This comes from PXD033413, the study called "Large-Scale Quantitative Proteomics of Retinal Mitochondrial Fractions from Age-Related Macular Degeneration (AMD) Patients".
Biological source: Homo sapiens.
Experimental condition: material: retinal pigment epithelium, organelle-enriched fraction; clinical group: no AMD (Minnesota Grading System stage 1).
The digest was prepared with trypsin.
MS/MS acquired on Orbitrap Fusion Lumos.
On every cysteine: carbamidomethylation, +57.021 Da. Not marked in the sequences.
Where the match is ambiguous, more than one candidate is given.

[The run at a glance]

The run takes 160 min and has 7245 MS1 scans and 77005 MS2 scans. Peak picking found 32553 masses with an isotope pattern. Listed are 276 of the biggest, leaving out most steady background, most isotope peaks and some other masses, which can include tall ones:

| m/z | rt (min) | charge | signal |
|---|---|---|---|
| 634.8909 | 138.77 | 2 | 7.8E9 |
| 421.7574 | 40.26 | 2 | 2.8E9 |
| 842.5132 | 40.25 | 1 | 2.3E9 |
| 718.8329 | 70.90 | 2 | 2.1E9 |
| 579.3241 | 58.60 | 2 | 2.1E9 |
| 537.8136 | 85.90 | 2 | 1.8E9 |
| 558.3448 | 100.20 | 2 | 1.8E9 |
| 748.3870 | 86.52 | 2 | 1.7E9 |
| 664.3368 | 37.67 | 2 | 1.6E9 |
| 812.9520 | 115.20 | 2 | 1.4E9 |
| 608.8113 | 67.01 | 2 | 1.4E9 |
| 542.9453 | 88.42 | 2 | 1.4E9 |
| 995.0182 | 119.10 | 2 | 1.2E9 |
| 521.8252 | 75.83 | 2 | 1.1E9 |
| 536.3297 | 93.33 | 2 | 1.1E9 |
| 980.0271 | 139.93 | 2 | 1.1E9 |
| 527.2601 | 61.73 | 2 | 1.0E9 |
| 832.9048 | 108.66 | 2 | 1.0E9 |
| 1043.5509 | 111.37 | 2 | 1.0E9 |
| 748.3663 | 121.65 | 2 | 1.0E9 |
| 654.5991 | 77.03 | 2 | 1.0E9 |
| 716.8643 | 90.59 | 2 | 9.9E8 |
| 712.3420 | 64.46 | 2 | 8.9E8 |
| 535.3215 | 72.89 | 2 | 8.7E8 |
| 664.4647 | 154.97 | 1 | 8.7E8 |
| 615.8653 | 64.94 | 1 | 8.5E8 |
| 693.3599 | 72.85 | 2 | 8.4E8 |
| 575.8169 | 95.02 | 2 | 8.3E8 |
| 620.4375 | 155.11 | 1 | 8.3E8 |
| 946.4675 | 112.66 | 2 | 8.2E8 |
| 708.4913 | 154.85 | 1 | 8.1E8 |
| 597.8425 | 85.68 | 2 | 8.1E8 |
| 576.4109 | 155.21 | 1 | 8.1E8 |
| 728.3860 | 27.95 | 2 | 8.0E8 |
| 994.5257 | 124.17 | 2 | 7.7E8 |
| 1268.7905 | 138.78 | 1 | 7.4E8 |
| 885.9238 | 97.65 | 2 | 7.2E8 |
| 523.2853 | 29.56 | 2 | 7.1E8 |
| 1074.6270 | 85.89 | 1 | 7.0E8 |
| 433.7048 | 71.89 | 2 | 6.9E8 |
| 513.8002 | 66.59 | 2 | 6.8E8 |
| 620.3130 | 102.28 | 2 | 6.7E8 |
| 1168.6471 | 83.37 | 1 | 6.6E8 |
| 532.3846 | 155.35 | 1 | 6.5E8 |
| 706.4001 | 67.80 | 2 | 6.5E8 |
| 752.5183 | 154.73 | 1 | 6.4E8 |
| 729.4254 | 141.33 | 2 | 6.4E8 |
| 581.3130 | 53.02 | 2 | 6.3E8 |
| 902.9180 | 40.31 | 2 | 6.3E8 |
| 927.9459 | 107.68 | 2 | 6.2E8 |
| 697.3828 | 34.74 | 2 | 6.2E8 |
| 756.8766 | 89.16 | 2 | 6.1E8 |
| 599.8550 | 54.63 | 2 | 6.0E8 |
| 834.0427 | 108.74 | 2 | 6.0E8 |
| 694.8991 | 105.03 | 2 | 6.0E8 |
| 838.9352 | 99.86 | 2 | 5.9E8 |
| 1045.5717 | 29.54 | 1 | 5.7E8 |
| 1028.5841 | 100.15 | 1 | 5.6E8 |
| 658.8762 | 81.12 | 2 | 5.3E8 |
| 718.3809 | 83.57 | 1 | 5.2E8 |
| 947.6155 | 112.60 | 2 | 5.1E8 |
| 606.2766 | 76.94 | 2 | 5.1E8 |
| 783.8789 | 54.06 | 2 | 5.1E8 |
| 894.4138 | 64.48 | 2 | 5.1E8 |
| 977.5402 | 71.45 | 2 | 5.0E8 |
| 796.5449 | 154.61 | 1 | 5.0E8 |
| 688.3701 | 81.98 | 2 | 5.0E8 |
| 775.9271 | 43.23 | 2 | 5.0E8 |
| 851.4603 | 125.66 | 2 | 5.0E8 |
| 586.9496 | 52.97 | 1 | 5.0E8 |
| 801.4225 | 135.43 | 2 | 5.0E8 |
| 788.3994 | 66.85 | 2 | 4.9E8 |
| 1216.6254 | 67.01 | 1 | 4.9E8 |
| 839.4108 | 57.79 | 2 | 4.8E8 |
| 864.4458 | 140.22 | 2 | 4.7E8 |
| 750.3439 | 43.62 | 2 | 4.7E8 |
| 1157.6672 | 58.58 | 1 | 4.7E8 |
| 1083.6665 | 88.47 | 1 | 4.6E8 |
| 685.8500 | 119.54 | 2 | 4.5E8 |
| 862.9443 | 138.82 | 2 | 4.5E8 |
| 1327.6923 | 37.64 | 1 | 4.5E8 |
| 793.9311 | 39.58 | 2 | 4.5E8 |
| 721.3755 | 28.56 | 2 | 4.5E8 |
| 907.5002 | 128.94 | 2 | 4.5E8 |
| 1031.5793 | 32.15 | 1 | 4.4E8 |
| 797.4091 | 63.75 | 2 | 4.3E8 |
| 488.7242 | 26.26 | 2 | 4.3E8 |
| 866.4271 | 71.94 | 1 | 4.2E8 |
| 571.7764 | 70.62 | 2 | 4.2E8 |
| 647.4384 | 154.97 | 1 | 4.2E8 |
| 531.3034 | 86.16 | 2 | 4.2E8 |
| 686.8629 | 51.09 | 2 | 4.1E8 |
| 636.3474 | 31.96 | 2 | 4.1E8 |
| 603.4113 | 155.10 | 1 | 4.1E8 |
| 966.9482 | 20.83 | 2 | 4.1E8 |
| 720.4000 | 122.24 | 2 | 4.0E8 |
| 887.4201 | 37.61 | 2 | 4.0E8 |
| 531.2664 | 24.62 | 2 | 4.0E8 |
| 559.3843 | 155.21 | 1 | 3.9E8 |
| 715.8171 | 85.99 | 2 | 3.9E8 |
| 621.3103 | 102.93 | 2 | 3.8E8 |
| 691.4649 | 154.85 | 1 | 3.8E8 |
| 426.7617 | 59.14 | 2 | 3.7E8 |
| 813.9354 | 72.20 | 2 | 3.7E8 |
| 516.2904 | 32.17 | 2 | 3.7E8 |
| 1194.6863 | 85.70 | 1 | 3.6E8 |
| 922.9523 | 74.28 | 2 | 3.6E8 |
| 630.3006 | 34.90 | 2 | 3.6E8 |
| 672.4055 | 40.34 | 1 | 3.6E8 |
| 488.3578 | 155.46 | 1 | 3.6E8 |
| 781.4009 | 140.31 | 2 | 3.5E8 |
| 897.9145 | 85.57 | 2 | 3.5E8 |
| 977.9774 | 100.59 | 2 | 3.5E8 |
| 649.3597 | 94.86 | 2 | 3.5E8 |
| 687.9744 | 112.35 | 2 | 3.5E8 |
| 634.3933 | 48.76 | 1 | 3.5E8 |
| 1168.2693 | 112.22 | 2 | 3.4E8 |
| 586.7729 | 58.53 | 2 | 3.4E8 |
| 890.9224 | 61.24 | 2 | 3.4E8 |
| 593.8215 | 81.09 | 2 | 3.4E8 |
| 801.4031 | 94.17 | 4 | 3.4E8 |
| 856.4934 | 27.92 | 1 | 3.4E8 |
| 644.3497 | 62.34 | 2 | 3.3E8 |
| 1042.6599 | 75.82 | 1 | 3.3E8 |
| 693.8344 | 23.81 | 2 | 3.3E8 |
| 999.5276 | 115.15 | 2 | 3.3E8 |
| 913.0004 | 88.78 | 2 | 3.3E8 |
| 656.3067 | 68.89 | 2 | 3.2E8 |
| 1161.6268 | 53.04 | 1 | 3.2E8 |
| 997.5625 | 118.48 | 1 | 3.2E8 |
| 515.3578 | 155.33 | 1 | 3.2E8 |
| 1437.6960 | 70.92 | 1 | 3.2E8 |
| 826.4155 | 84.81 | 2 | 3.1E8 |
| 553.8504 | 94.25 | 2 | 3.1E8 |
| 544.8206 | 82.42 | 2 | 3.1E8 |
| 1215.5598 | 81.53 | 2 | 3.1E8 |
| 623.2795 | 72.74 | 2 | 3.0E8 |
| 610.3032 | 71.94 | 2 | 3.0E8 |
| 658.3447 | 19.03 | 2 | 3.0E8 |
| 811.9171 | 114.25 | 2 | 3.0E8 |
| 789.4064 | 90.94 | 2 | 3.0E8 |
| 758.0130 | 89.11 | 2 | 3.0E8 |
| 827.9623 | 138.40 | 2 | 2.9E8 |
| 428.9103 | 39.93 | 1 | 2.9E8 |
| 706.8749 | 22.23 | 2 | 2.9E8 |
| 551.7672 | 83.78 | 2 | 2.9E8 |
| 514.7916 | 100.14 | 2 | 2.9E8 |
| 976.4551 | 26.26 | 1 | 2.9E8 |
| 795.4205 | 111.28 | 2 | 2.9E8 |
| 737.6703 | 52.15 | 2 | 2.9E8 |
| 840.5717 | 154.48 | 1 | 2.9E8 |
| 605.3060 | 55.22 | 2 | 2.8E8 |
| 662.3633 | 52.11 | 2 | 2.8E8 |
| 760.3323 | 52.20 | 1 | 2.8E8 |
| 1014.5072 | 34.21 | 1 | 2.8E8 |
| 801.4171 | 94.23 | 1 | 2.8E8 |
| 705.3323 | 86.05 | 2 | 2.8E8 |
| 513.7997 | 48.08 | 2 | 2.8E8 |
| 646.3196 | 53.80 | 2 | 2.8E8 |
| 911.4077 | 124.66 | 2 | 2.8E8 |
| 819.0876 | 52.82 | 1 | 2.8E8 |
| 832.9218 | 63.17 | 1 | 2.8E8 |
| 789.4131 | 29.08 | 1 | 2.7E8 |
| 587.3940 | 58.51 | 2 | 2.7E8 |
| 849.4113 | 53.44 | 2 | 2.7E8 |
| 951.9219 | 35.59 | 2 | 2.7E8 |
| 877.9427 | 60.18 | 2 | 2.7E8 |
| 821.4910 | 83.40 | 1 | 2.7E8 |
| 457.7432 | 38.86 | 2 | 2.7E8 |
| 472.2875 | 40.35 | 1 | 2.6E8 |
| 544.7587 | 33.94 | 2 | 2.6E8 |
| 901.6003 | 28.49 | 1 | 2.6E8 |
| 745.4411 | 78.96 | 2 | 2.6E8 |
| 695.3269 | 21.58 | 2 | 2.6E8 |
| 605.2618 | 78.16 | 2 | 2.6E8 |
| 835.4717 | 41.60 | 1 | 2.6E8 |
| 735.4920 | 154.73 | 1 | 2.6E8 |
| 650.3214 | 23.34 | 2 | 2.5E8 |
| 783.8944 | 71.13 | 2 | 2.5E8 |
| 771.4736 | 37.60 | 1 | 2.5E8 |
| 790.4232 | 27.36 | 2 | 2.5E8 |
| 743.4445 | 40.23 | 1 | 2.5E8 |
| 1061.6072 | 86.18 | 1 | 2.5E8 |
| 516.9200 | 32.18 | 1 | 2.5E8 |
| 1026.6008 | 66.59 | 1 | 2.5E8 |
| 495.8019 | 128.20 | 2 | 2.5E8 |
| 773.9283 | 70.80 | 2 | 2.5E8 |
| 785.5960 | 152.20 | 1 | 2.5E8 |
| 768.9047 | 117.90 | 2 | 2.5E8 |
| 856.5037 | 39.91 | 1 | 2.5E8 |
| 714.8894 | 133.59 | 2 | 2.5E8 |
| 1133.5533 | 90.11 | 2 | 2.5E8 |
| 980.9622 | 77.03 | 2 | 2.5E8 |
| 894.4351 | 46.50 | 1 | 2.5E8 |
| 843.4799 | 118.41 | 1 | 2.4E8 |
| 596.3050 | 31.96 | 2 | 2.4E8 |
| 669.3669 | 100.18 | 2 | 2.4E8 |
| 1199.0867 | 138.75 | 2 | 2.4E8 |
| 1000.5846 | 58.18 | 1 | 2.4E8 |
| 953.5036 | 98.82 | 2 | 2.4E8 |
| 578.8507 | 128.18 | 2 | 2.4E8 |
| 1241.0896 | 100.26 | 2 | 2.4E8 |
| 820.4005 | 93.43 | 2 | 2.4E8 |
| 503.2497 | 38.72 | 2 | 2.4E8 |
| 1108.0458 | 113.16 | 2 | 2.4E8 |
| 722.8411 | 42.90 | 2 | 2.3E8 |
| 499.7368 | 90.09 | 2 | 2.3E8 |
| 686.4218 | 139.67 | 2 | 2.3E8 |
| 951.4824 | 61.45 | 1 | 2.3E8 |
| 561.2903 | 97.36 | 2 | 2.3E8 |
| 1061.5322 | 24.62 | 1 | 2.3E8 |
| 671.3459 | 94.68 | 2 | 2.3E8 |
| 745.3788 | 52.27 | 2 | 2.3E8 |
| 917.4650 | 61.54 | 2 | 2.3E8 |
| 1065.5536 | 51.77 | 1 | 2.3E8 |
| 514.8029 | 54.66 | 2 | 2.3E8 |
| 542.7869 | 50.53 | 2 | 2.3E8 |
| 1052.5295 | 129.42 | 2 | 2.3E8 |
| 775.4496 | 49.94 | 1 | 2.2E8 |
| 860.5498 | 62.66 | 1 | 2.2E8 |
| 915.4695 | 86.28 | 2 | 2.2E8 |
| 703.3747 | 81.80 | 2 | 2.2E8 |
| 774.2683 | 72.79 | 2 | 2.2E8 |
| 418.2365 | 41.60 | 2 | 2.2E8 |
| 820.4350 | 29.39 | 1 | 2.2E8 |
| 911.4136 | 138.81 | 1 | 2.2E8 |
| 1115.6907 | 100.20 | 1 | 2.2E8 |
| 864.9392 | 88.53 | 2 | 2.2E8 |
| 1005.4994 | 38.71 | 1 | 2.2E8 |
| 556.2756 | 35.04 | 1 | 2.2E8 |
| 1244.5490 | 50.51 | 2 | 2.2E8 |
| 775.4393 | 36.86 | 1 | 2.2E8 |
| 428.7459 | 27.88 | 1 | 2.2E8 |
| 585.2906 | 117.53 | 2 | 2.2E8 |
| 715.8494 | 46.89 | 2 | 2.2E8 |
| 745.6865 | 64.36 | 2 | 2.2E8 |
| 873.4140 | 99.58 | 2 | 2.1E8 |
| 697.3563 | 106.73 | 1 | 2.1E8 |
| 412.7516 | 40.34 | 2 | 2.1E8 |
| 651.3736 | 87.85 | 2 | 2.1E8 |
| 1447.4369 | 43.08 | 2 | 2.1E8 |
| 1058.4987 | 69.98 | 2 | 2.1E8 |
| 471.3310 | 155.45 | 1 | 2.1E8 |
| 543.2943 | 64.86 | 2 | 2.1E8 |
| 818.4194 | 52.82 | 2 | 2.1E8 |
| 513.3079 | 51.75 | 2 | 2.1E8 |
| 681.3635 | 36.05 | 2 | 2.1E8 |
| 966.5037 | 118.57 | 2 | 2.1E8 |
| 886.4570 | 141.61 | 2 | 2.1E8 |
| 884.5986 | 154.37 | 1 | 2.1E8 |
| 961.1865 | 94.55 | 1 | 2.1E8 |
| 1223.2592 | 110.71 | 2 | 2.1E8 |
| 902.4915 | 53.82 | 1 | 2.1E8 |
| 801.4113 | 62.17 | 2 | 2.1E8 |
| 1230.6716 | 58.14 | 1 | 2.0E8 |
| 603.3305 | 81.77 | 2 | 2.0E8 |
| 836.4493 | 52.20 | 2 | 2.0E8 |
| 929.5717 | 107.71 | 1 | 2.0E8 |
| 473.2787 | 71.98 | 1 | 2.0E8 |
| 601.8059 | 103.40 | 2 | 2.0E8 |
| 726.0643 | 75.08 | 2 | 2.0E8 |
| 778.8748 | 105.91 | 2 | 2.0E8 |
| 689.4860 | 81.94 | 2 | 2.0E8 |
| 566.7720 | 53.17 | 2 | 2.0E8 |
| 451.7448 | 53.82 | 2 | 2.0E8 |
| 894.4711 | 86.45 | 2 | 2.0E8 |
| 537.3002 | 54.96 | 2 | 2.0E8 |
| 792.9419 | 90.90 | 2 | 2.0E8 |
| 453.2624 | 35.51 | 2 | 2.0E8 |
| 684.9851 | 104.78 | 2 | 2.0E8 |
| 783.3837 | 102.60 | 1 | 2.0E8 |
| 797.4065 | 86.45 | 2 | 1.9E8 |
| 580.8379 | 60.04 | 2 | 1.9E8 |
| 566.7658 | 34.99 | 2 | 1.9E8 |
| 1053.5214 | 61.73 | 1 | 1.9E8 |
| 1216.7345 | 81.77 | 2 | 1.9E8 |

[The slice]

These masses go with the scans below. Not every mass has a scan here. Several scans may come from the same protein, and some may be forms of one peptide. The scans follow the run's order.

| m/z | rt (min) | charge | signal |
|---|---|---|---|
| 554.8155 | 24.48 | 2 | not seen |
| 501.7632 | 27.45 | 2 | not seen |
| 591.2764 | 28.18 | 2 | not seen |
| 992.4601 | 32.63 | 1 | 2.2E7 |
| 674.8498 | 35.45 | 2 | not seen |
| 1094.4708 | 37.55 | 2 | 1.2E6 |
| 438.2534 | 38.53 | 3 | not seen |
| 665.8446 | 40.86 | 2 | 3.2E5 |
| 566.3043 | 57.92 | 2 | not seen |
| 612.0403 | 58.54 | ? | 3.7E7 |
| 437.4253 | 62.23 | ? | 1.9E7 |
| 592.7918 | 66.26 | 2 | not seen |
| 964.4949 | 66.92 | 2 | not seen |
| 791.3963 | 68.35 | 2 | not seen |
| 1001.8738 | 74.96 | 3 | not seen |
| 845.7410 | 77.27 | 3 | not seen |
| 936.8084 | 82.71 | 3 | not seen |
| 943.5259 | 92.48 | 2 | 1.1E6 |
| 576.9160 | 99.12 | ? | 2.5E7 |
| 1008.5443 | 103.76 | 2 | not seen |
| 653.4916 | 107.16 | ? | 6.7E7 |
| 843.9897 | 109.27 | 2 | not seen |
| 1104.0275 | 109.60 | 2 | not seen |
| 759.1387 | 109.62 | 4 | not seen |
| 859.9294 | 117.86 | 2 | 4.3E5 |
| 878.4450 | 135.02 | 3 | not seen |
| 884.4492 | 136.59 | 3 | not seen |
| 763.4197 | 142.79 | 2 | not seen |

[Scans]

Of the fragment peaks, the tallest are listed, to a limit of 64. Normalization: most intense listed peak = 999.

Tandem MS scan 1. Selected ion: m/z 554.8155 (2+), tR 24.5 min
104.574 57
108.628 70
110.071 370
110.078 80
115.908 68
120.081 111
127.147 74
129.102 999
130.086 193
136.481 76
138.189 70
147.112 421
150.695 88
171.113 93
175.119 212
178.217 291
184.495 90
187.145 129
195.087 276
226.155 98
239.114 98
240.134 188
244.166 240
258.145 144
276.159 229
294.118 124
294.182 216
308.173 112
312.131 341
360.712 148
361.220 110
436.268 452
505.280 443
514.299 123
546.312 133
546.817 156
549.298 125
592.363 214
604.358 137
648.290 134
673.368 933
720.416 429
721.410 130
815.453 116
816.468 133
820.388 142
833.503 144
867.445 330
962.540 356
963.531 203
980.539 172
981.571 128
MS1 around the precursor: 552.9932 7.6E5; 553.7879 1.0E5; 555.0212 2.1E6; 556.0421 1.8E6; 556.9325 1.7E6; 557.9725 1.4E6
Best match: KIGHPAPNFK (near certain)
Peak labels:
104.574 57 none
108.628 70 none
110.071 370 imm. H
110.078 80 none
115.908 68 none
120.081 111 imm. F
127.147 74 none
129.102 999 y1-18
130.086 193 y1-17
136.481 76 none
138.189 70 none
147.112 421 y1
150.695 88 none
171.113 93 int(IG)
175.119 212 none
178.217 291 none
184.495 90 none
187.145 129 none
195.087 276 int(GH)
226.155 98 none
239.114 98 none
240.134 188 none
244.166 240 none
258.145 144 none
276.159 229 none
294.118 124 none
294.182 216 y2
308.173 112 int(IGH)
312.131 341 none
360.712 148 none
361.220 110 none
436.268 452 b4
505.280 443 y4
514.299 123 none
546.312 133 precursor-17^2
546.817 156 precursor-17^2 isotope
549.298 125 none
592.363 214 none
604.358 137 b6
648.290 134 none
673.368 933 y6
720.416 429 none
721.410 130 none
815.453 116 b8
816.468 133 none
820.388 142 none
833.503 144 none
867.445 330 y8
962.540 356 b9
963.531 203 none
980.539 172 y9
981.571 128 none

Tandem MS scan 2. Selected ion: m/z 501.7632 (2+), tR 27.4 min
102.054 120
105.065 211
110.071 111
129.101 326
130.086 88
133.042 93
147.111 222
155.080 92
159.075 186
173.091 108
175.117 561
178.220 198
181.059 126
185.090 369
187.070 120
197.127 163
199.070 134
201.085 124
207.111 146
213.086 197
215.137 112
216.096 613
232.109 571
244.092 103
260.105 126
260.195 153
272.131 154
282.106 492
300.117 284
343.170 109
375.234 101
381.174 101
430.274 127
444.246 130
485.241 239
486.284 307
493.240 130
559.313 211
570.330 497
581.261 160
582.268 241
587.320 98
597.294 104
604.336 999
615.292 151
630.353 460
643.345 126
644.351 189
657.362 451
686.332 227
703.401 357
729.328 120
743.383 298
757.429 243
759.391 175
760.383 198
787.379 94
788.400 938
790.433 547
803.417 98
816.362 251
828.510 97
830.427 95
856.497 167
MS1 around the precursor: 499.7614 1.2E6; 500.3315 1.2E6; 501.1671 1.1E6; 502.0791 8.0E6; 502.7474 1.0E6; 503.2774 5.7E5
Best match: DPSVTQVTR (near certain)
Peak labels:
102.054 120 none
105.065 211 none
110.071 111 none
129.101 326 none
130.086 88 none
133.042 93 none
147.111 222 none
155.080 92 none
159.075 186 none
173.091 108 none
175.117 561 y1
178.220 198 none
181.059 126 none
185.090 369 a2
187.070 120 none
197.127 163 none
199.070 134 none
201.085 124 none
207.111 146 none
213.086 197 b2
215.137 112 none
216.096 613 none
232.109 571 none
244.092 103 none
260.105 126 none
260.195 153 none
272.131 154 none
282.106 492 b3-18
300.117 284 b3
343.170 109 none
375.234 101 y3
381.174 101 b4-18
430.274 127 none
444.246 130 y8^2
485.241 239 none
486.284 307 none
493.240 130 precursor-17^2
559.313 211 none
570.330 497 none
581.261 160 none
582.268 241 none
587.320 98 none
597.294 104 none
604.336 999 y5
615.292 151 none
630.353 460 none
643.345 126 none
644.351 189 none
657.362 451 none
686.332 227 none
703.401 357 y6
729.328 120 none
743.383 298 none
757.429 243 none
759.391 175 none
760.383 198 none
787.379 94 none
788.400 938 none
790.433 547 y7
803.417 98 none
816.362 251 none
828.510 97 none
830.427 95 none
856.497 167 none

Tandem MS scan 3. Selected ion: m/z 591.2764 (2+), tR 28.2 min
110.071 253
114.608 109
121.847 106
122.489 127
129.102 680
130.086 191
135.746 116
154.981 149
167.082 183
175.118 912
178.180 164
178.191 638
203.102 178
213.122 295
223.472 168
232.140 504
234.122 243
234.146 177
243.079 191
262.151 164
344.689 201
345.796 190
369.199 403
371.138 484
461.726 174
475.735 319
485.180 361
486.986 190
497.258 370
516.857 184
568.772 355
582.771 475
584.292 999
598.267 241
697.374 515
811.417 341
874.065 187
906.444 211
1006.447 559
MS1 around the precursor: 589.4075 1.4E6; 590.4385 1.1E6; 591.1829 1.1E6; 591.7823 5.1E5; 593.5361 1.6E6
Best match: (-18.01)-EMQNLSQHGR (likely)
Peak labels:
110.071 253 imm. H
114.608 109 none
121.847 106 none
122.489 127 none
129.102 680 none
130.086 191 none
135.746 116 none
154.981 149 none
167.082 183 none
175.118 912 y1
178.180 164 none
178.191 638 none
203.102 178 none
213.122 295 none
223.472 168 none
232.140 504 y2
234.122 243 none
234.146 177 none
243.079 191 b2
262.151 164 none
344.689 201 none
345.796 190 none
369.199 403 y3
371.138 484 b3
461.726 174 y8-17^2
475.735 319 none
485.180 361 b4
486.986 190 none
497.258 370 y4
516.857 184 none
568.772 355 none
582.771 475 precursor-17^2
584.292 999 y5
598.267 241 b5
697.374 515 y6
811.417 341 y7
874.065 187 none
906.444 211 none
1006.447 559 none

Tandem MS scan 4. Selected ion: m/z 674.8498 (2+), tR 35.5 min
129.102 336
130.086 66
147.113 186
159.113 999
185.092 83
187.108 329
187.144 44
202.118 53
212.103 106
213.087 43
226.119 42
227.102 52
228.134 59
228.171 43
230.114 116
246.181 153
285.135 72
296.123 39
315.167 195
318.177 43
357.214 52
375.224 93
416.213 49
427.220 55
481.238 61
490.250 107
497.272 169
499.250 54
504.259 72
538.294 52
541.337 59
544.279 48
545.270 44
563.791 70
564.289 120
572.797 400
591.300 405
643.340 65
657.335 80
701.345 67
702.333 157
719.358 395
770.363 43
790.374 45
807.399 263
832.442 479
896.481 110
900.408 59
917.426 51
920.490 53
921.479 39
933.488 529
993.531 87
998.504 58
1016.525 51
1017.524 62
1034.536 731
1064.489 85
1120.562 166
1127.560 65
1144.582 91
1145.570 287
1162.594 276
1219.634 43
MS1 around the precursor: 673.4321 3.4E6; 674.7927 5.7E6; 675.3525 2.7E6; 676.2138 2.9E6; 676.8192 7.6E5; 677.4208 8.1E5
Best match: SVQTTLQTDEVK (near certain)
Peak labels:
129.102 336 y1-18
130.086 66 y1-17
147.113 186 y1
159.113 999 a2
185.092 83 none
187.108 329 b2
187.144 44 none
202.118 53 int(QT-28)
212.103 106 int(QT-18)
213.087 43 none
226.119 42 none
227.102 52 none
228.134 59 int(VQ)
228.171 43 y2-18
230.114 116 int(QT)
246.181 153 y2
285.135 72 none
296.123 39 none
315.167 195 b3
318.177 43 none
357.214 52 y3-18
375.224 93 y3
416.213 49 b4
427.220 55 none
481.238 61 none
490.250 107 y4
497.272 169 none
499.250 54 b5-18
504.259 72 none
538.294 52 none
541.337 59 none
544.279 48 none
545.270 44 none
563.791 70 none
564.289 120 none
572.797 400 y10-18^2
591.300 405 y5
643.340 65 none
657.335 80 none
701.345 67 y6-18
702.333 157 y6-17
719.358 395 y6
770.363 43 none
790.374 45 none
807.399 263 none
832.442 479 y7
896.481 110 none
900.408 59 none
917.426 51 none
920.490 53 none
921.479 39 none
933.488 529 y8
993.531 87 none
998.504 58 none
1016.525 51 y9-18
1017.524 62 y9-18 isotope
1034.536 731 y9
1064.489 85 none
1120.562 166 none
1127.560 65 none
1144.582 91 y10-18
1145.570 287 y10-17
1162.594 276 y10
1219.634 43 none

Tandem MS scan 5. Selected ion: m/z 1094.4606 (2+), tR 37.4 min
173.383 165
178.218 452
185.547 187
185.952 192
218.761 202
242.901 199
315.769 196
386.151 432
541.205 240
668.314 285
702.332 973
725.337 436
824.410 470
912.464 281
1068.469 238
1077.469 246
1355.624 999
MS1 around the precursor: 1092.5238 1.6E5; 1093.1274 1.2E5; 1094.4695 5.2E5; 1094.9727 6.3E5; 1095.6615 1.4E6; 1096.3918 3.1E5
Best match: SEACPCQPDSGSPLPAEEEK (toss-up)
Peak labels:
173.383 165 none
178.218 452 none
185.547 187 none
185.952 192 none
218.761 202 none
242.901 199 none
315.769 196 none
386.151 432 int(PCQ)
541.205 240 none
668.314 285 none
702.332 973 y6
725.337 436 none
824.410 470 none
912.464 281 y8
1068.469 238 none
1077.469 246 none
1355.624 999 y13

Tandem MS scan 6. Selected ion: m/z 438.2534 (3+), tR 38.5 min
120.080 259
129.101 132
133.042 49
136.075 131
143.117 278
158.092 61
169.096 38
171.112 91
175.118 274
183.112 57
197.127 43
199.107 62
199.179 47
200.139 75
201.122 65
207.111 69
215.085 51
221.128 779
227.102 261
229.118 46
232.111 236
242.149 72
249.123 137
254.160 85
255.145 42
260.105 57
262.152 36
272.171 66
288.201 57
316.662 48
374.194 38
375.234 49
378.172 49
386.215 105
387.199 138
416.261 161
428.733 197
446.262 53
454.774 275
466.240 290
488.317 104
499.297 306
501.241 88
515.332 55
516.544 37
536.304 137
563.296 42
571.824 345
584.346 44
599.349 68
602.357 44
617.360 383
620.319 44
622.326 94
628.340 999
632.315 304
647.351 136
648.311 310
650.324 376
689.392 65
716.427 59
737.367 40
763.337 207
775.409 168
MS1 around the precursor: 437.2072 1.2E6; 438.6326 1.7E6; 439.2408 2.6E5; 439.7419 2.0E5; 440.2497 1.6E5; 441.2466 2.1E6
Best match: GLAYPARPAQLR (near certain)
Peak labels:
120.080 259 none
129.101 132 none
133.042 49 none
136.075 131 imm. Y
143.117 278 a2
158.092 61 y1-17
169.096 38 none
171.112 91 b2
175.118 274 y1
183.112 57 none
197.127 43 none
199.107 62 none
199.179 47 none
200.139 75 none
201.122 65 none
207.111 69 none
215.085 51 none
221.128 779 none
227.102 261 none
229.118 46 none
232.111 236 none
242.149 72 b3
249.123 137 none
254.160 85 none
255.145 42 none
260.105 57 none
262.152 36 none
272.171 66 none
288.201 57 y2
316.662 48 none
374.194 38 none
375.234 49 none
378.172 49 none
386.215 105 none
387.199 138 b4-18
416.261 161 y3
428.733 197 none
446.262 53 y8-17^2
454.774 275 y8^2
466.240 290 none
488.317 104 none
499.297 306 none
501.241 88 none
515.332 55 none
516.544 37 none
536.304 137 y9^2
563.296 42 none
571.824 345 y10^2
584.346 44 y5
599.349 68 none
602.357 44 none
617.360 383 none
620.319 44 none
622.326 94 none
628.340 999 none
632.315 304 none
647.351 136 none
648.311 310 none
650.324 376 none
689.392 65 none
716.427 59 none
737.367 40 none
763.337 207 none
775.409 168 none
Apparently also in the isolation window: CVEILSR/2 at m/z 438.73, with 260.105 is b2; 262.152 is y2; 375.234 is y3; 488.317 is y4; 617.360 is y5; 716.427 is y6

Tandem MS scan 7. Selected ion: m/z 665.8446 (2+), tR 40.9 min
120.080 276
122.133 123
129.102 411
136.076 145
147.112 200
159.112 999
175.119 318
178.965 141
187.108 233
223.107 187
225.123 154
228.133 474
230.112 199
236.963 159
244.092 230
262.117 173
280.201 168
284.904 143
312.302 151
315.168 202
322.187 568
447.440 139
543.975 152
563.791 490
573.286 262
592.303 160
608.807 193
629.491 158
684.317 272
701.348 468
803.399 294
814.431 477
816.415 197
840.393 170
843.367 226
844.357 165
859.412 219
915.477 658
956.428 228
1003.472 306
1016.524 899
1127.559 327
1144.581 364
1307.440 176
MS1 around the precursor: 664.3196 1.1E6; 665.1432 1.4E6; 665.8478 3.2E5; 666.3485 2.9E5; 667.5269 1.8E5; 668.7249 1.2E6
Relative to scan 4, the neutral mass is about 18.01 Da lighter. The peaks in common include scan 4's b2, b3 and y1. Shifted by that mass: that scan's y5 to 573.286, y6 to 701.348, y7 to 814.431, y8 to 915.477, y9 to 1016.524.
Best match: SVQTTLQTD(-18.01)EVK (toss-up) or SVQTTLQT(-18.01)DEVK (long shot) or SVQTTLQTDE(-18.01)VK (long shot)
Localization is not certain.
Peak labels, assuming the first:
120.080 276 none
122.133 123 none
129.102 411 y1-18
136.076 145 none
147.112 200 y1
159.112 999 a2
175.119 318 none
178.965 141 none
187.108 233 b2
223.107 187 none
225.123 154 none
228.133 474 int(VQ)
230.112 199 int(QT)
236.963 159 none
244.092 230 none
262.117 173 none
280.201 168 none
284.904 143 none
312.302 151 none
315.168 202 b3
322.187 568 none
447.440 139 none
543.975 152 none
563.791 490 y10-18^2
573.286 262 y5
592.303 160 none
608.807 193 none
629.491 158 none
684.317 272 y6-17
701.348 468 y6
803.399 294 none
814.431 477 y7
816.415 197 none
840.393 170 none
843.367 226 none
844.357 165 none
859.412 219 none
915.477 658 y8
956.428 228 none
1003.472 306 none
1016.524 899 y9
1127.559 327 y10-17
1144.581 364 y10
1307.440 176 none

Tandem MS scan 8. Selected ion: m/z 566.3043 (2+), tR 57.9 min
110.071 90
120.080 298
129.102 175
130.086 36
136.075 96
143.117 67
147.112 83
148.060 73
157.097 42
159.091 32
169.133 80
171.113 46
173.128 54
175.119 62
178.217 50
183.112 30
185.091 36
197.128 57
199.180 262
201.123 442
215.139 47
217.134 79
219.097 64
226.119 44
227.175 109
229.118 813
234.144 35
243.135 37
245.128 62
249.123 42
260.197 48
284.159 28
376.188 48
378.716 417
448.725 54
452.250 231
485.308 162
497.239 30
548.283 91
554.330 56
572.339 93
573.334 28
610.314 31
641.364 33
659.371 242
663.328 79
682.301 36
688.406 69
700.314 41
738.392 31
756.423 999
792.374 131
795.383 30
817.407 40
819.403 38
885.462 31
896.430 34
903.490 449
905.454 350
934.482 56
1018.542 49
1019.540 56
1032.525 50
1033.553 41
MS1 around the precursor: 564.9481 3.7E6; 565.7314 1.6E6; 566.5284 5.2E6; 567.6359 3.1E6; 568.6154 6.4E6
Best match: VEFPSSPQLK (near certain)
Peak labels:
110.071 90 none
120.080 298 imm. F
129.102 175 y1-18
130.086 36 y1-17
136.075 96 none
143.117 67 none
147.112 83 y1
148.060 73 none
157.097 42 int(PS-28)
159.091 32 none
169.133 80 none
171.113 46 none
173.128 54 none
175.119 62 none
178.217 50 none
183.112 30 none
185.091 36 int(PS)
197.128 57 none
199.180 262 none
201.123 442 a2
215.139 47 none
217.134 79 int(FP-28)
219.097 64 none
226.119 44 int(PQ)
227.175 109 none
229.118 813 b2
234.144 35 none
243.135 37 none
245.128 62 int(FP)
249.123 42 none
260.197 48 y2
284.159 28 none
376.188 48 b3
378.716 417 y7^2
448.725 54 none
452.250 231 y8^2
485.308 162 y4
497.239 30 none
548.283 91 none
554.330 56 y5-18
572.339 93 y5
573.334 28 none
610.314 31 int(PSSPQL)
641.364 33 y6-18
659.371 242 y6
663.328 79 none
682.301 36 none
688.406 69 none
700.314 41 none
738.392 31 none
756.423 999 y7
792.374 131 none
795.383 30 none
817.407 40 none
819.403 38 none
885.462 31 none
896.430 34 none
903.490 449 y8
905.454 350 none
934.482 56 none
1018.542 49 none
1019.540 56 none
1032.525 50 y9
1033.553 41 none

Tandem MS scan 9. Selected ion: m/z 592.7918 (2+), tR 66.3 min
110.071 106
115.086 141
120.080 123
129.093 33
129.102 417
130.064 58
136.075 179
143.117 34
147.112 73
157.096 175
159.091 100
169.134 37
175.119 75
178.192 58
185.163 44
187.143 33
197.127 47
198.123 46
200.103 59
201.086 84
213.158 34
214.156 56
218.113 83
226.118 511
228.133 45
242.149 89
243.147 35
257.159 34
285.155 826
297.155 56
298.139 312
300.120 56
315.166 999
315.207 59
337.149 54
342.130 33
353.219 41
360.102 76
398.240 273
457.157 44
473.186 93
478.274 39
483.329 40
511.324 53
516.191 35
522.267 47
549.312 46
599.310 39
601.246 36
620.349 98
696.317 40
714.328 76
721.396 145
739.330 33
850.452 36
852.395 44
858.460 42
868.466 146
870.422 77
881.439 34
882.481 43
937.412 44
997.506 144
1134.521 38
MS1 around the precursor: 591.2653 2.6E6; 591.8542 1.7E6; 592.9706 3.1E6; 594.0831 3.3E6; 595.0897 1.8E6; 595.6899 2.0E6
Best match: GVQIIDDEPQA (near certain)
Peak labels:
110.071 106 none
115.086 141 none
120.080 123 none
129.093 33 none
129.102 417 a2
130.064 58 none
136.075 179 none
143.117 34 none
147.112 73 none
157.096 175 b2
159.091 100 none
169.134 37 none
175.119 75 none
178.192 58 none
185.163 44 none
187.143 33 none
197.127 47 none
198.123 46 int(PQ-28)
200.103 59 y2-18
201.086 84 y2-17
213.158 34 none
214.156 56 int(QI-28)
218.113 83 y2
226.118 511 int(PQ)
228.133 45 int(VQ)
242.149 89 int(QI)
243.147 35 none
257.159 34 a3
285.155 826 b3
297.155 56 y3-18
298.139 312 y3-17
300.120 56 none
315.166 999 y3
315.207 59 none
337.149 54 none
342.130 33 int(DEP)
353.219 41 none
360.102 76 int(DDE)
398.240 273 b4
457.157 44 int(DDEP)
473.186 93 int(IDDE)
478.274 39 none
483.329 40 a5
511.324 53 b5
516.191 35 none
522.267 47 none
549.312 46 none
599.310 39 none
601.246 36 none
620.349 98 none
696.317 40 none
714.328 76 none
721.396 145 none
739.330 33 none
850.452 36 none
852.395 44 none
858.460 42 none
868.466 146 none
870.422 77 b8
881.439 34 none
882.481 43 none
937.412 44 none
997.506 144 none
1134.521 38 none

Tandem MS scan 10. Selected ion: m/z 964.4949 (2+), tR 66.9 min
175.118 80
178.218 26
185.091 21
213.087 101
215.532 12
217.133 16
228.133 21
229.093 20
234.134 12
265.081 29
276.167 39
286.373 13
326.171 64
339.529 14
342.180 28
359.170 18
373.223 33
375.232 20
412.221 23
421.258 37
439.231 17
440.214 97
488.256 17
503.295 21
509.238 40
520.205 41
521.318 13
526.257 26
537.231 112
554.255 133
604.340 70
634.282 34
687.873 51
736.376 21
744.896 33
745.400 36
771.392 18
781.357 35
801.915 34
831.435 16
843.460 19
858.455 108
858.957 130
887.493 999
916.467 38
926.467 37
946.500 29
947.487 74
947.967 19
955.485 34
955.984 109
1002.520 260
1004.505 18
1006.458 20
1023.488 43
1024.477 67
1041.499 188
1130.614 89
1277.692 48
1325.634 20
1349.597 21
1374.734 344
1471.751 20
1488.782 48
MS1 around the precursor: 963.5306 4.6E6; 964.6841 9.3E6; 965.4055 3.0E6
Against scan 2, this peptide measures about 925.46 Da heavier. Recurring here: scan 2's y1, y3 and y5.
Best match: PDLNNPFKDPSVTQVTR (near certain)
Peak labels:
175.118 80 y1
178.218 26 none
185.091 21 a2
213.087 101 b2
215.532 12 none
217.133 16 none
228.133 21 int(LN)
229.093 20 int(NN)
234.134 12 none
265.081 29 none
276.167 39 y2
286.373 13 none
326.171 64 b3
339.529 14 none
342.180 28 none
359.170 18 int(NPF)
373.223 33 int(PFK)
375.232 20 y3
412.221 23 a4
421.258 37 none
439.231 17 int(LNNP)
440.214 97 b4
488.256 17 none
503.295 21 y4
509.238 40 none
520.205 41 none
521.318 13 none
526.257 26 a5
537.231 112 b5-17
554.255 133 b5
604.340 70 y5
634.282 34 b6-17
687.873 51 y12^2
736.376 21 y13-17^2
744.896 33 y13^2
745.400 36 y13^2 isotope
771.392 18 none
781.357 35 b7-17
801.915 34 y14^2
831.435 16 none
843.460 19 none
858.455 108 y15^2
858.957 130 y15^2 isotope
887.493 999 y8
916.467 38 none
926.467 37 b8
946.500 29 none
947.487 74 none
947.967 19 none
955.485 34 precursor-18^2
955.984 109 precursor-17^2
1002.520 260 y9
1004.505 18 none
1006.458 20 none
1023.488 43 b9-18
1024.477 67 b9-17
1041.499 188 b9
1130.614 89 y10
1277.692 48 y11
1325.634 20 none
1349.597 21 none
1374.734 344 y12
1471.751 20 y13-17
1488.782 48 y13

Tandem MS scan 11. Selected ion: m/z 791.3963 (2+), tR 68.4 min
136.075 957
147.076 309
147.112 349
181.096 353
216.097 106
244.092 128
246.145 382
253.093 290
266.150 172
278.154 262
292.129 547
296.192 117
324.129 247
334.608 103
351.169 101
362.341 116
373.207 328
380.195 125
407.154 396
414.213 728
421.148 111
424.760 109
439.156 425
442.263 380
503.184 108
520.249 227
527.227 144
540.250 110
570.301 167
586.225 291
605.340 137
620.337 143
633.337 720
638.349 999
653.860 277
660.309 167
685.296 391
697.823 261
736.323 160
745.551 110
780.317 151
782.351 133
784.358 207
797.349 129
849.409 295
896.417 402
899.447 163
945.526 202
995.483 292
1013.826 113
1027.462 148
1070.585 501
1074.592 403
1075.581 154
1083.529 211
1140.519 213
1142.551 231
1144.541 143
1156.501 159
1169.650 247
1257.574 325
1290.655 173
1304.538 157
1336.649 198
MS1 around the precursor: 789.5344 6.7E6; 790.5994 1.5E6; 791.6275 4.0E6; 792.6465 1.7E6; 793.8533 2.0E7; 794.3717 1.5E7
Best match: YQDTPGVEHIPVVQ (near certain)
Peak labels:
136.075 957 imm. Y
147.076 309 y1
147.112 349 none
181.096 353 none
216.097 106 none
244.092 128 none
246.145 382 y2
253.093 290 none
266.150 172 none
278.154 262 none
292.129 547 b2
296.192 117 none
324.129 247 none
334.608 103 none
351.169 101 none
362.341 116 none
373.207 328 none
380.195 125 int(EHI)
407.154 396 b3
414.213 728 none
421.148 111 none
424.760 109 none
439.156 425 none
442.263 380 y4
503.184 108 none
520.249 227 int(PGVEH)
527.227 144 none
540.250 110 none
570.301 167 none
586.225 291 none
605.340 137 none
620.337 143 none
633.337 720 int(PGVEHI)
638.349 999 none
653.860 277 none
660.309 167 b12-17^2
685.296 391 none
697.823 261 none
736.323 160 none
745.551 110 none
780.317 151 none
782.351 133 none
784.358 207 none
797.349 129 none
849.409 295 none
896.417 402 none
899.447 163 none
945.526 202 none
995.483 292 none
1013.826 113 none
1027.462 148 none
1070.585 501 none
1074.592 403 y10
1075.581 154 none
1083.529 211 none
1140.519 213 b10
1142.551 231 none
1144.541 143 none
1156.501 159 none
1169.650 247 none
1257.574 325 none
1290.655 173 y12
1304.538 157 none
1336.649 198 b12

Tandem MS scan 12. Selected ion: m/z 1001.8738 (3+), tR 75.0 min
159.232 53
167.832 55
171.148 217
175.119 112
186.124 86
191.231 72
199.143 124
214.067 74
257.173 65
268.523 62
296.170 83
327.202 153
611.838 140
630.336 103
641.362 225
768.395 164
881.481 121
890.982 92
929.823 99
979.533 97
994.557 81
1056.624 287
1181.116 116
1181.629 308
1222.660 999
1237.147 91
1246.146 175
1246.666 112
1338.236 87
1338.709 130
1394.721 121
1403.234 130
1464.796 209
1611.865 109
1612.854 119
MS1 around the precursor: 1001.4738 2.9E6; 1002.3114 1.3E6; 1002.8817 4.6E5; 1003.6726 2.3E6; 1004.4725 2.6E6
Best match: not identified
A peptide near this m/z would explain some peaks: VVQGKEPAHLMSLFGGKPMIIYKGGTSR/3 at m/z 1001.21, with 175.119 is y1; 199.143 is b2; 327.202 is b3; 641.362 is b6; 768.395 is y7; 881.481 is y8; 1222.660 is y11; 1464.796 is y14; 1611.865 is y15

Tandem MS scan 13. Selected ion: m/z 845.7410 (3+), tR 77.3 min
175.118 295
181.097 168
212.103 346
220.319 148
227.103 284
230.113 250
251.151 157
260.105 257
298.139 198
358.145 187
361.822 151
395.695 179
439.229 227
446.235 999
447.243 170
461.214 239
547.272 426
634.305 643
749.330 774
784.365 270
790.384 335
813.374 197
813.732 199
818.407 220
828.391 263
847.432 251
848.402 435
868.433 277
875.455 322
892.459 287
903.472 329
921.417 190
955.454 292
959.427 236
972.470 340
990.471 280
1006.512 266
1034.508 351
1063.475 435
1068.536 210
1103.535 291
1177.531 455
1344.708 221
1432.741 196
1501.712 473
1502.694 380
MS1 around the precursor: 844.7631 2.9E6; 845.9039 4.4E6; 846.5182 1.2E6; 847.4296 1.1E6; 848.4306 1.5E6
Best match: MPEANQLHLPNLNSQVDSPSSEK (very likely)
Peak labels:
175.118 295 none
181.097 168 none
212.103 346 none
220.319 148 none
227.103 284 none
230.113 250 none
251.151 157 none
260.105 257 none
298.139 198 int(PEA)
358.145 187 b3
361.822 151 none
395.695 179 none
439.229 227 int(PNLN)
446.235 999 none
447.243 170 none
461.214 239 b8^2
547.272 426 y5
634.305 643 y6
749.330 774 y7
784.365 270 b7
790.384 335 none
813.374 197 none
813.732 199 none
818.407 220 none
828.391 263 none
847.432 251 none
848.402 435 y8
868.433 277 none
875.455 322 none
892.459 287 none
903.472 329 none
921.417 190 b8
955.454 292 none
959.427 236 y9-17
972.470 340 none
990.471 280 none
1006.512 266 a9
1034.508 351 b9
1063.475 435 none
1068.536 210 none
1103.535 291 none
1177.531 455 y11
1344.708 221 none
1432.741 196 none
1501.712 473 y14
1502.694 380 none

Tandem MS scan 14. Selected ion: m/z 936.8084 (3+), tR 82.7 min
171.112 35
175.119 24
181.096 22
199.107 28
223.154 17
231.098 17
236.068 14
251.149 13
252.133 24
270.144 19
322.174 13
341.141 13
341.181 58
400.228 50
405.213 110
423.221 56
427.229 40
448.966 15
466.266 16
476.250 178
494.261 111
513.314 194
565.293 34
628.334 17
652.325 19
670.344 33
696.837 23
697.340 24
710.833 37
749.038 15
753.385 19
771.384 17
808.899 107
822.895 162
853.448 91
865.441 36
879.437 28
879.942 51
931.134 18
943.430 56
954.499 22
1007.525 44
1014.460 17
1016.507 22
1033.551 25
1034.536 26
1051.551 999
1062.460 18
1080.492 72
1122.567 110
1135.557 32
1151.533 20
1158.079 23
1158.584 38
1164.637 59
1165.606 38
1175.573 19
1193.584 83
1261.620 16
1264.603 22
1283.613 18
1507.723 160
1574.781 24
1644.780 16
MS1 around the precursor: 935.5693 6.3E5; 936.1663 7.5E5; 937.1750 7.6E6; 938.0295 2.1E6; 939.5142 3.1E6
Best match: (-17.03)-QLPTAAPDKTEVTGDHIPTPQDLPQR (near certain)
Peak labels:
171.112 35 int(PT-28)
175.119 24 y1
181.096 22 int(PT-18)
199.107 28 int(PT)
223.154 17 int(HI-28)
231.098 17 int(TE)
236.068 14 none
251.149 13 int(HI)
252.133 24 int(PTA-18)
270.144 19 int(PTA)
322.174 13 b3
341.141 13 none
341.181 58 int(PDK)
400.228 50 y3
405.213 110 b4-18
423.221 56 b4
427.229 40 y7^2
448.966 15 none
466.266 16 a5
476.250 178 b5-18
494.261 111 b5
513.314 194 y4
565.293 34 b6
628.334 17 y5
652.325 19 int(PTPQDL)
670.344 33 none
696.837 23 none
697.340 24 none
710.833 37 none
749.038 15 none
753.385 19 none
771.384 17 none
808.899 107 none
822.895 162 b16^2
853.448 91 y7
865.441 36 none
879.437 28 b17^2
879.942 51 b17^2 isotope
931.134 18 precursor-17^3
943.430 56 none
954.499 22 y8
1007.525 44 y18-18^2
1014.460 17 none
1016.507 22 y18^2
1033.551 25 y9-18
1034.536 26 y9-17
1051.551 999 y9
1062.460 18 none
1080.492 72 none
1122.567 110 y20^2
1135.557 32 b11
1151.533 20 none
1158.079 23 y21^2
1158.584 38 y21^2 isotope
1164.637 59 y10
1165.606 38 none
1175.573 19 none
1193.584 83 y22^2
1261.620 16 none
1264.603 22 none
1283.613 18 none
1507.723 160 b15
1574.781 24 y14
1644.780 16 b16

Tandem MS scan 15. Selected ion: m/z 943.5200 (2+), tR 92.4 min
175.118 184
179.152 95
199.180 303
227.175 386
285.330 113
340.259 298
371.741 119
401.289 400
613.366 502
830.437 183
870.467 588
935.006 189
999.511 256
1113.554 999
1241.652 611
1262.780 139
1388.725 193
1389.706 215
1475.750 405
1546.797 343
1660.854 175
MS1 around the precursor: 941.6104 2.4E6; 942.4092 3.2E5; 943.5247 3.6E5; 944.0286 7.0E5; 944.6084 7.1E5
Best match: LLLASFKNEGAEPDLIR (near certain)
Peak labels:
175.118 184 y1
179.152 95 none
199.180 303 a2
227.175 386 b2
285.330 113 none
340.259 298 b3
371.741 119 none
401.289 400 y3
613.366 502 y5
830.437 183 y15^2
870.467 588 y8
935.006 189 precursor-17^2
999.511 256 y9
1113.554 999 y10
1241.652 611 y11
1262.780 139 none
1388.725 193 y12
1389.706 215 none
1475.750 405 y13
1546.797 343 y14
1660.854 175 none

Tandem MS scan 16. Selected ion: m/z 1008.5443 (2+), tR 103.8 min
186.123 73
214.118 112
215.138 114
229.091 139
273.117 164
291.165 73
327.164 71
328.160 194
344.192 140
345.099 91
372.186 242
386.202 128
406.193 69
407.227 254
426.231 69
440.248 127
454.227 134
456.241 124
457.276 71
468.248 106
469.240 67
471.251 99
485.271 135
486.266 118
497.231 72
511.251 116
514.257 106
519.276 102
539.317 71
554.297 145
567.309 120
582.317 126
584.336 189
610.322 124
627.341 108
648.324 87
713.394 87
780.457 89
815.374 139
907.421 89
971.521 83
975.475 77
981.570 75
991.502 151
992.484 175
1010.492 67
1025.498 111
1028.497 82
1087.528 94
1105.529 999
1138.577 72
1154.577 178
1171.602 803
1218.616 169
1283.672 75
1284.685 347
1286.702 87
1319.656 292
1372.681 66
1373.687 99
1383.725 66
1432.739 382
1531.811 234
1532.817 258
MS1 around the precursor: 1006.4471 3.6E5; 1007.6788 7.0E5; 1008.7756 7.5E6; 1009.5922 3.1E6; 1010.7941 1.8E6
Best match: ITGNVVITLPTSTAELDGSK (near certain)
Peak labels:
186.123 73 none
214.118 112 none
215.138 114 b2
229.091 139 none
273.117 164 int(TGN)
291.165 73 y3
327.164 71 none
328.160 194 none
344.192 140 none
345.099 91 none
372.186 242 int(TGNV)
386.202 128 b4
406.193 69 y4
407.227 254 none
426.231 69 none
440.248 127 none
454.227 134 none
456.241 124 none
457.276 71 a5
468.248 106 b5-17
469.240 67 none
471.251 99 none
485.271 135 b5
486.266 118 none
497.231 72 none
511.251 116 none
514.257 106 none
519.276 102 y5
539.317 71 none
554.297 145 none
567.309 120 b6-17
582.317 126 none
584.336 189 b6
610.322 124 none
627.341 108 none
648.324 87 y6
713.394 87 none
780.457 89 b8-18
815.374 139 none
907.421 89 y9
971.521 83 none
975.475 77 none
981.570 75 none
991.502 151 none
992.484 175 none
1010.492 67 none
1025.498 111 none
1028.497 82 none
1087.528 94 y11-18
1105.529 999 y11
1138.577 72 none
1154.577 178 none
1171.602 803 none
1218.616 169 y12
1283.672 75 none
1284.685 347 none
1286.702 87 none
1319.656 292 y13
1372.681 66 none
1373.687 99 none
1383.725 66 none
1432.739 382 y14
1531.811 234 y15
1532.817 258 y15 isotope

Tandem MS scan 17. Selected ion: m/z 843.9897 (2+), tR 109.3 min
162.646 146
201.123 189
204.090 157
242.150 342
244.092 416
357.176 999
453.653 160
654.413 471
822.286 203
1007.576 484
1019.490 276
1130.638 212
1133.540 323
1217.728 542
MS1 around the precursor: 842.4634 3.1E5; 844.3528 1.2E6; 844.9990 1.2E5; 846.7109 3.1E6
Best match: IQDIPLPGAQPPSILK (very likely)
Peak labels:
162.646 146 none
201.123 189 int(SI)
204.090 157 none
242.150 342 b2
244.092 416 int(QD)
357.176 999 b3
453.653 160 none
654.413 471 y6
822.286 203 none
1007.576 484 y10
1019.490 276 none
1130.638 212 b11
1133.540 323 none
1217.728 542 y12

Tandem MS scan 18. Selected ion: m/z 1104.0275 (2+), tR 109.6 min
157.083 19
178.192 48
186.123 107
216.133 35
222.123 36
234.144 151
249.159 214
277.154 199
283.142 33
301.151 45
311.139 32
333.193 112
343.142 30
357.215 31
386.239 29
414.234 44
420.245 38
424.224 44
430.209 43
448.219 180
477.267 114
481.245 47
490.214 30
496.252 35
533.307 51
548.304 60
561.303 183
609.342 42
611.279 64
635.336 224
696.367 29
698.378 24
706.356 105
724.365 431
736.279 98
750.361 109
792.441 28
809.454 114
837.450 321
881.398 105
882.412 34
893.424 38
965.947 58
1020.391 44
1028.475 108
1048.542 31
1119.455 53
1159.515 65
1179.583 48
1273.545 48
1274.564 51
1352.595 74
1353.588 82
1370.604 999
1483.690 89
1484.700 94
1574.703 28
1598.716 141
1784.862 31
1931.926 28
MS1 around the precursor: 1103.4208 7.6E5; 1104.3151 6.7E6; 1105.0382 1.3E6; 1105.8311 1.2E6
Best match: IYFGKDIPNMFMDSAGSVSK (near certain)
Peak labels:
157.083 19 none
178.192 48 none
186.123 107 int(GK)
216.133 35 y2-18
222.123 36 none
234.144 151 y2
249.159 214 a2
277.154 199 b2
283.142 33 int(YF-28)
301.151 45 int(GKD)
311.139 32 int(YF)
333.193 112 int(FGK)
343.142 30 int(PNM)
357.215 31 int(KDI)
386.239 29 none
414.234 44 int(GKDI)
420.245 38 y4
424.224 44 b3
430.209 43 none
448.219 180 int(FGKD)
477.267 114 y5
481.245 47 b4
490.214 30 int(PNMF)
496.252 35 int(YFGK)
533.307 51 none
548.304 60 y6
561.303 183 none
609.342 42 b5
611.279 64 none
635.336 224 y7
696.367 29 a6
698.378 24 none
706.356 105 b6-18
724.365 431 b6
736.279 98 int(PNMFMD)
750.361 109 y8
792.441 28 none
809.454 114 a7
837.450 321 b7
881.398 105 y9
882.412 34 none
893.424 38 none
965.947 58 y18^2
1020.391 44 none
1028.475 108 y10
1048.542 31 b9
1119.455 53 none
1159.515 65 y11
1179.583 48 b10
1273.545 48 y12
1274.564 51 none
1352.595 74 y13-18
1353.588 82 y13-17
1370.604 999 y13
1483.690 89 y14
1484.700 94 y14 isotope
1574.703 28 none
1598.716 141 y15
1784.862 31 none
1931.926 28 none

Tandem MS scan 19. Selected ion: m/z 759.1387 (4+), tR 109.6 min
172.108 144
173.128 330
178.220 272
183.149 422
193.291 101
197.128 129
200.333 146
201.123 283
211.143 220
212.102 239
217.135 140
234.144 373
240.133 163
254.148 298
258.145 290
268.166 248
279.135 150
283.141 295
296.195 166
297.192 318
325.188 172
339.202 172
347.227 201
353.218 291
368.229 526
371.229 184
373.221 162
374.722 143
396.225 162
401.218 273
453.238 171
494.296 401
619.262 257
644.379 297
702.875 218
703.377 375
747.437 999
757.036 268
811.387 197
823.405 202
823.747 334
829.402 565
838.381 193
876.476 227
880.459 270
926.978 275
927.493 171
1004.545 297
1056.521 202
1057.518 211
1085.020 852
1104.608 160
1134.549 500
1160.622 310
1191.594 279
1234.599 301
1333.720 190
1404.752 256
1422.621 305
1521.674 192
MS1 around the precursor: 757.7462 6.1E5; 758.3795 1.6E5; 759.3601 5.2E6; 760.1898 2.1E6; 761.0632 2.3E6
Best match: AGGPLGLSIVGGSDHSSHPFGVQEPGVFISK (near certain)
Peak labels:
172.108 144 none
173.128 330 none
178.220 272 none
183.149 422 none
193.291 101 none
197.128 129 none
200.333 146 none
201.123 283 none
211.143 220 none
212.102 239 int(GGP)
217.135 140 none
234.144 373 y2
240.133 163 int(GLS-18)
254.148 298 int(PGV)
258.145 290 int(GLS)
268.166 248 int(GPL)
279.135 150 none
283.141 295 b4
296.195 166 none
297.192 318 y5^2
325.188 172 int(GGPL)
339.202 172 none
347.227 201 y3
353.218 291 none
368.229 526 a5
371.229 184 int(LGLS)
373.221 162 none
374.722 143 none
396.225 162 b5
401.218 273 int(PFGV)
453.238 171 b6
494.296 401 y4
619.262 257 none
644.379 297 none
702.875 218 y13^2
703.377 375 none
747.437 999 y7
757.036 268 none
811.387 197 none
823.405 202 y24^3
823.747 334 y24^3 isotope
829.402 565 none
838.381 193 none
876.476 227 y8
880.459 270 none
926.978 275 y17^2
927.493 171 none
1004.545 297 y9
1056.521 202 y20^2
1057.518 211 none
1085.020 852 y21^2
1104.608 160 none
1134.549 500 y22^2
1160.622 310 y11
1191.594 279 none
1234.599 301 y24^2
1333.720 190 none
1404.752 256 y13
1422.621 305 none
1521.674 192 none

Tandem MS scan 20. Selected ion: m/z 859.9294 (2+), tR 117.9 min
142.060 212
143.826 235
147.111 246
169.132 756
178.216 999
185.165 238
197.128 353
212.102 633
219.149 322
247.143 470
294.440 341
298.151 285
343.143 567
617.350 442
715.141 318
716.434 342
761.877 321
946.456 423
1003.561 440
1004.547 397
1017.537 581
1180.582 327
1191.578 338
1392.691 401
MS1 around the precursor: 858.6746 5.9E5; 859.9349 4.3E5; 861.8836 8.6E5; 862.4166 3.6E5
Best match: PVPNMYWDVGNLVSK (very likely)
Peak labels:
142.060 212 none
143.826 235 none
147.111 246 y1
169.132 756 a2
178.216 999 none
185.165 238 none
197.128 353 b2
212.102 633 none
219.149 322 none
247.143 470 none
294.440 341 none
298.151 285 none
343.143 567 int(PNM)
617.350 442 y6
715.141 318 none
716.434 342 y7
761.877 321 y13^2
946.456 423 none
1003.561 440 none
1004.547 397 none
1017.537 581 y9
1180.582 327 y10
1191.578 338 none
1392.691 401 none

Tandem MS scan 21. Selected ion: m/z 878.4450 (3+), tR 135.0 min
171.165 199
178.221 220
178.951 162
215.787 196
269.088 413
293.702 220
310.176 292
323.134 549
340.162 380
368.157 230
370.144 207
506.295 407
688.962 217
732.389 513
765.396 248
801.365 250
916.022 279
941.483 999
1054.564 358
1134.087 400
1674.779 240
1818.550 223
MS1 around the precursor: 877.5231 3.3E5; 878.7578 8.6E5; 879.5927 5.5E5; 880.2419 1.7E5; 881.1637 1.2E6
Best match: GD(-18.01)NVYEFHLEFLDLVKPEPVYK (toss-up)
Peak labels:
171.165 199 none
178.221 220 none
178.951 162 none
215.787 196 none
269.088 413 b3
293.702 220 none
310.176 292 y2
323.134 549 none
340.162 380 a4
368.157 230 b4
370.144 207 none
506.295 407 y4
688.962 217 none
732.389 513 y6
765.396 248 none
801.365 250 none
916.022 279 none
941.483 999 none
1054.564 358 none
1134.087 400 none
1674.779 240 b14
1818.550 223 none

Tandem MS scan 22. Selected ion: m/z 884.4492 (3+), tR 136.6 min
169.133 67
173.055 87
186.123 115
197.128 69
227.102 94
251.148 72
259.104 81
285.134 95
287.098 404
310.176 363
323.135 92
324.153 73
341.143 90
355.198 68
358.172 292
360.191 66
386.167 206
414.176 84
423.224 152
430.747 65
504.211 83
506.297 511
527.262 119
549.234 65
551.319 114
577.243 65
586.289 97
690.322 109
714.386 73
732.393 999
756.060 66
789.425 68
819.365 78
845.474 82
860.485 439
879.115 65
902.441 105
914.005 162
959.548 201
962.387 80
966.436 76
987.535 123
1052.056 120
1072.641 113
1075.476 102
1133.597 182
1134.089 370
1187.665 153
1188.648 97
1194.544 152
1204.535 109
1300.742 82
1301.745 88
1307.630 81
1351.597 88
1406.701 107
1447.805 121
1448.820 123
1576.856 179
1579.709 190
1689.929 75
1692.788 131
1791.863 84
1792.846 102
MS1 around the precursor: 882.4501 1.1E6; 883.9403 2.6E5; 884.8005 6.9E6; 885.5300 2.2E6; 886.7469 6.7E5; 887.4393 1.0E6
Best match: GDNVYEFHLEFLDLVKPEPVYK (near certain)
Peak labels:
169.133 67 int(PV-28)
173.055 87 b2
186.123 115 none
197.128 69 int(PV)
227.102 94 int(PE)
251.148 72 int(HL)
259.104 81 a3
285.134 95 int(FH)
287.098 404 b3
310.176 363 y2
323.135 92 none
324.153 73 int(PEP)
341.143 90 none
355.198 68 int(KPE)
358.172 292 a4
360.191 66 int(PVY)
386.167 206 b4
414.176 84 int(EFH)
423.224 152 int(PEPV)
430.747 65 y7^2
504.211 83 none
506.297 511 y4
527.262 119 int(EFHL)
549.234 65 b5
551.319 114 none
577.243 65 int(YEFH)
586.289 97 int(PEPVY)
690.322 109 none
714.386 73 y6-18
732.393 999 y6
756.060 66 none
789.425 68 none
819.365 78 none
845.474 82 y14^2
860.485 439 y7
879.115 65 none
902.441 105 none
914.005 162 y15^2
959.548 201 y8
962.387 80 b8
966.436 76 none
987.535 123 y16^2
1052.056 120 y17^2
1072.641 113 y9
1075.476 102 b9
1133.597 182 y18^2
1134.089 370 y18^2 isotope
1187.665 153 y10
1188.648 97 none
1194.544 152 none
1204.535 109 b10
1300.742 82 y11
1301.745 88 y11 isotope
1307.630 81 none
1351.597 88 b11
1406.701 107 none
1447.805 121 y12
1448.820 123 y12 isotope
1576.856 179 y13
1579.709 190 b13
1689.929 75 y14
1692.788 131 b14
1791.863 84 b15
1792.846 102 none

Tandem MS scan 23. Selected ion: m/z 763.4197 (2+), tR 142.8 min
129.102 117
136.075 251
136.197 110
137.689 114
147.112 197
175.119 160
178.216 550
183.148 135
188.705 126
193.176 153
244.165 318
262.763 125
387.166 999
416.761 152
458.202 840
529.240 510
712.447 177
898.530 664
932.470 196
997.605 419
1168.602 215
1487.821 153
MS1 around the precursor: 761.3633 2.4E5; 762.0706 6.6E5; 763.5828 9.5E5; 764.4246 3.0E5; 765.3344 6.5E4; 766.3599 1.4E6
Best match: (-17.03)-QFQAAVSVIQNLPK (near certain)
Peak labels:
129.102 117 y1-18
136.075 251 none
136.197 110 none
137.689 114 none
147.112 197 y1
175.119 160 none
178.216 550 none
183.148 135 none
188.705 126 none
193.176 153 none
244.165 318 y2
262.763 125 none
387.166 999 b3
416.761 152 none
458.202 840 b4
529.240 510 b5
712.447 177 none
898.530 664 y8
932.470 196 none
997.605 419 y9
1168.602 215 none
1487.821 153 none

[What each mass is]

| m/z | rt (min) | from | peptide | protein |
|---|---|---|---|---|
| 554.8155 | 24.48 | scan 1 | KIGHPAPNFK | PRDX1 |
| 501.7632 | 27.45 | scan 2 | DPSVTQVTR | SCAMP1 |
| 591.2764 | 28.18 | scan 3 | (-18.01)-EMQNLSQHGR (uncertain) | SCAMP1, if the peptide is right |
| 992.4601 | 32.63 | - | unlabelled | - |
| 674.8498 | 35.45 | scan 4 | SVQTTLQTDEVK | ERLIN2 (or a close relative) |
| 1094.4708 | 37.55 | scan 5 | SEACPCQPDSGSPLPAEEEK (uncertain) | SCRIB, if the peptide is right |
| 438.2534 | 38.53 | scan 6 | GLAYPARPAQLR | LEMD2 |
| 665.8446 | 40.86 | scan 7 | SVQTTLQTD(-18.01)EVK (site uncertain) | ERLIN2 (or a close relative) |
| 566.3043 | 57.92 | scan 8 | VEFPSSPQLK | LIMCH1 |
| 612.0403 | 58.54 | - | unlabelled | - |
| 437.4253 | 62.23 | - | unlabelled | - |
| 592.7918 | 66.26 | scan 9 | GVQIIDDEPQA | RAB21 |
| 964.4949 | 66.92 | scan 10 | PDLNNPFKDPSVTQVTR | SCAMP1 |
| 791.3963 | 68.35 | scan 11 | YQDTPGVEHIPVVQ | AP3D1 |
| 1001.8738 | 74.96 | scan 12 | unlabelled | - |
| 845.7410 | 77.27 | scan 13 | MPEANQLHLPNLNSQVDSPSSEK | LIMCH1 |
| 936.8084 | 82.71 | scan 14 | (-17.03)-QLPTAAPDKTEVTGDHIPTPQDLPQR | ARPP19 |
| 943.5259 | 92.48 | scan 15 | LLLASFKNEGAEPDLIR | STX8 |
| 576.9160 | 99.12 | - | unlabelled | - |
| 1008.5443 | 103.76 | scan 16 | ITGNVVITLPTSTAELDGSK | KIAA0319L |
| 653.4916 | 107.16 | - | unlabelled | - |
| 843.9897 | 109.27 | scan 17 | IQDIPLPGAQPPSILK | WBP11 |
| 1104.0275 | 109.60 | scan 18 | IYFGKDIPNMFMDSAGSVSK | ERLIN2 |
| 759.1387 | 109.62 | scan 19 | AGGPLGLSIVGGSDHSSHPFGVQEPGVFISK | SCRIB |
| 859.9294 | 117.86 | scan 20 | PVPNMYWDVGNLVSK | NTRK2 |
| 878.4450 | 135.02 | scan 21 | GD(-18.01)NVYEFHLEFLDLVKPEPVYK (only a guess) | HACD3, if the peptide is right |
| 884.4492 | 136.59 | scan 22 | GDNVYEFHLEFLDLVKPEPVYK | HACD3 |
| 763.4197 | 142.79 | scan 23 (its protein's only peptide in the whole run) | (-17.03)-QFQAAVSVIQNLPK | ACBD4 (rests on one peptide) |

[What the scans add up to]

- Scans 2 and 10: 2 peptides of Secretory carrier-associated membrane protein 1 (SCAMP1, O15126). These scans cover residues 12-28 of its 338 residues. Scan 3 may belong here too.
- Scans 4, 7 and 18: 2 peptides of Erlin-2 (ERLIN2, O94905). These scans cover residues 61-72 and 295-314 of its 339 residues. 1 of the peptides could also come from a close relative.
- Scans 8 and 13: 2 peptides of LIM and calponin homology domains-containing protein 1 (LIMCH1, Q9UPQ0). These scans cover residues 676-685 and 733-755 of its 1083 residues.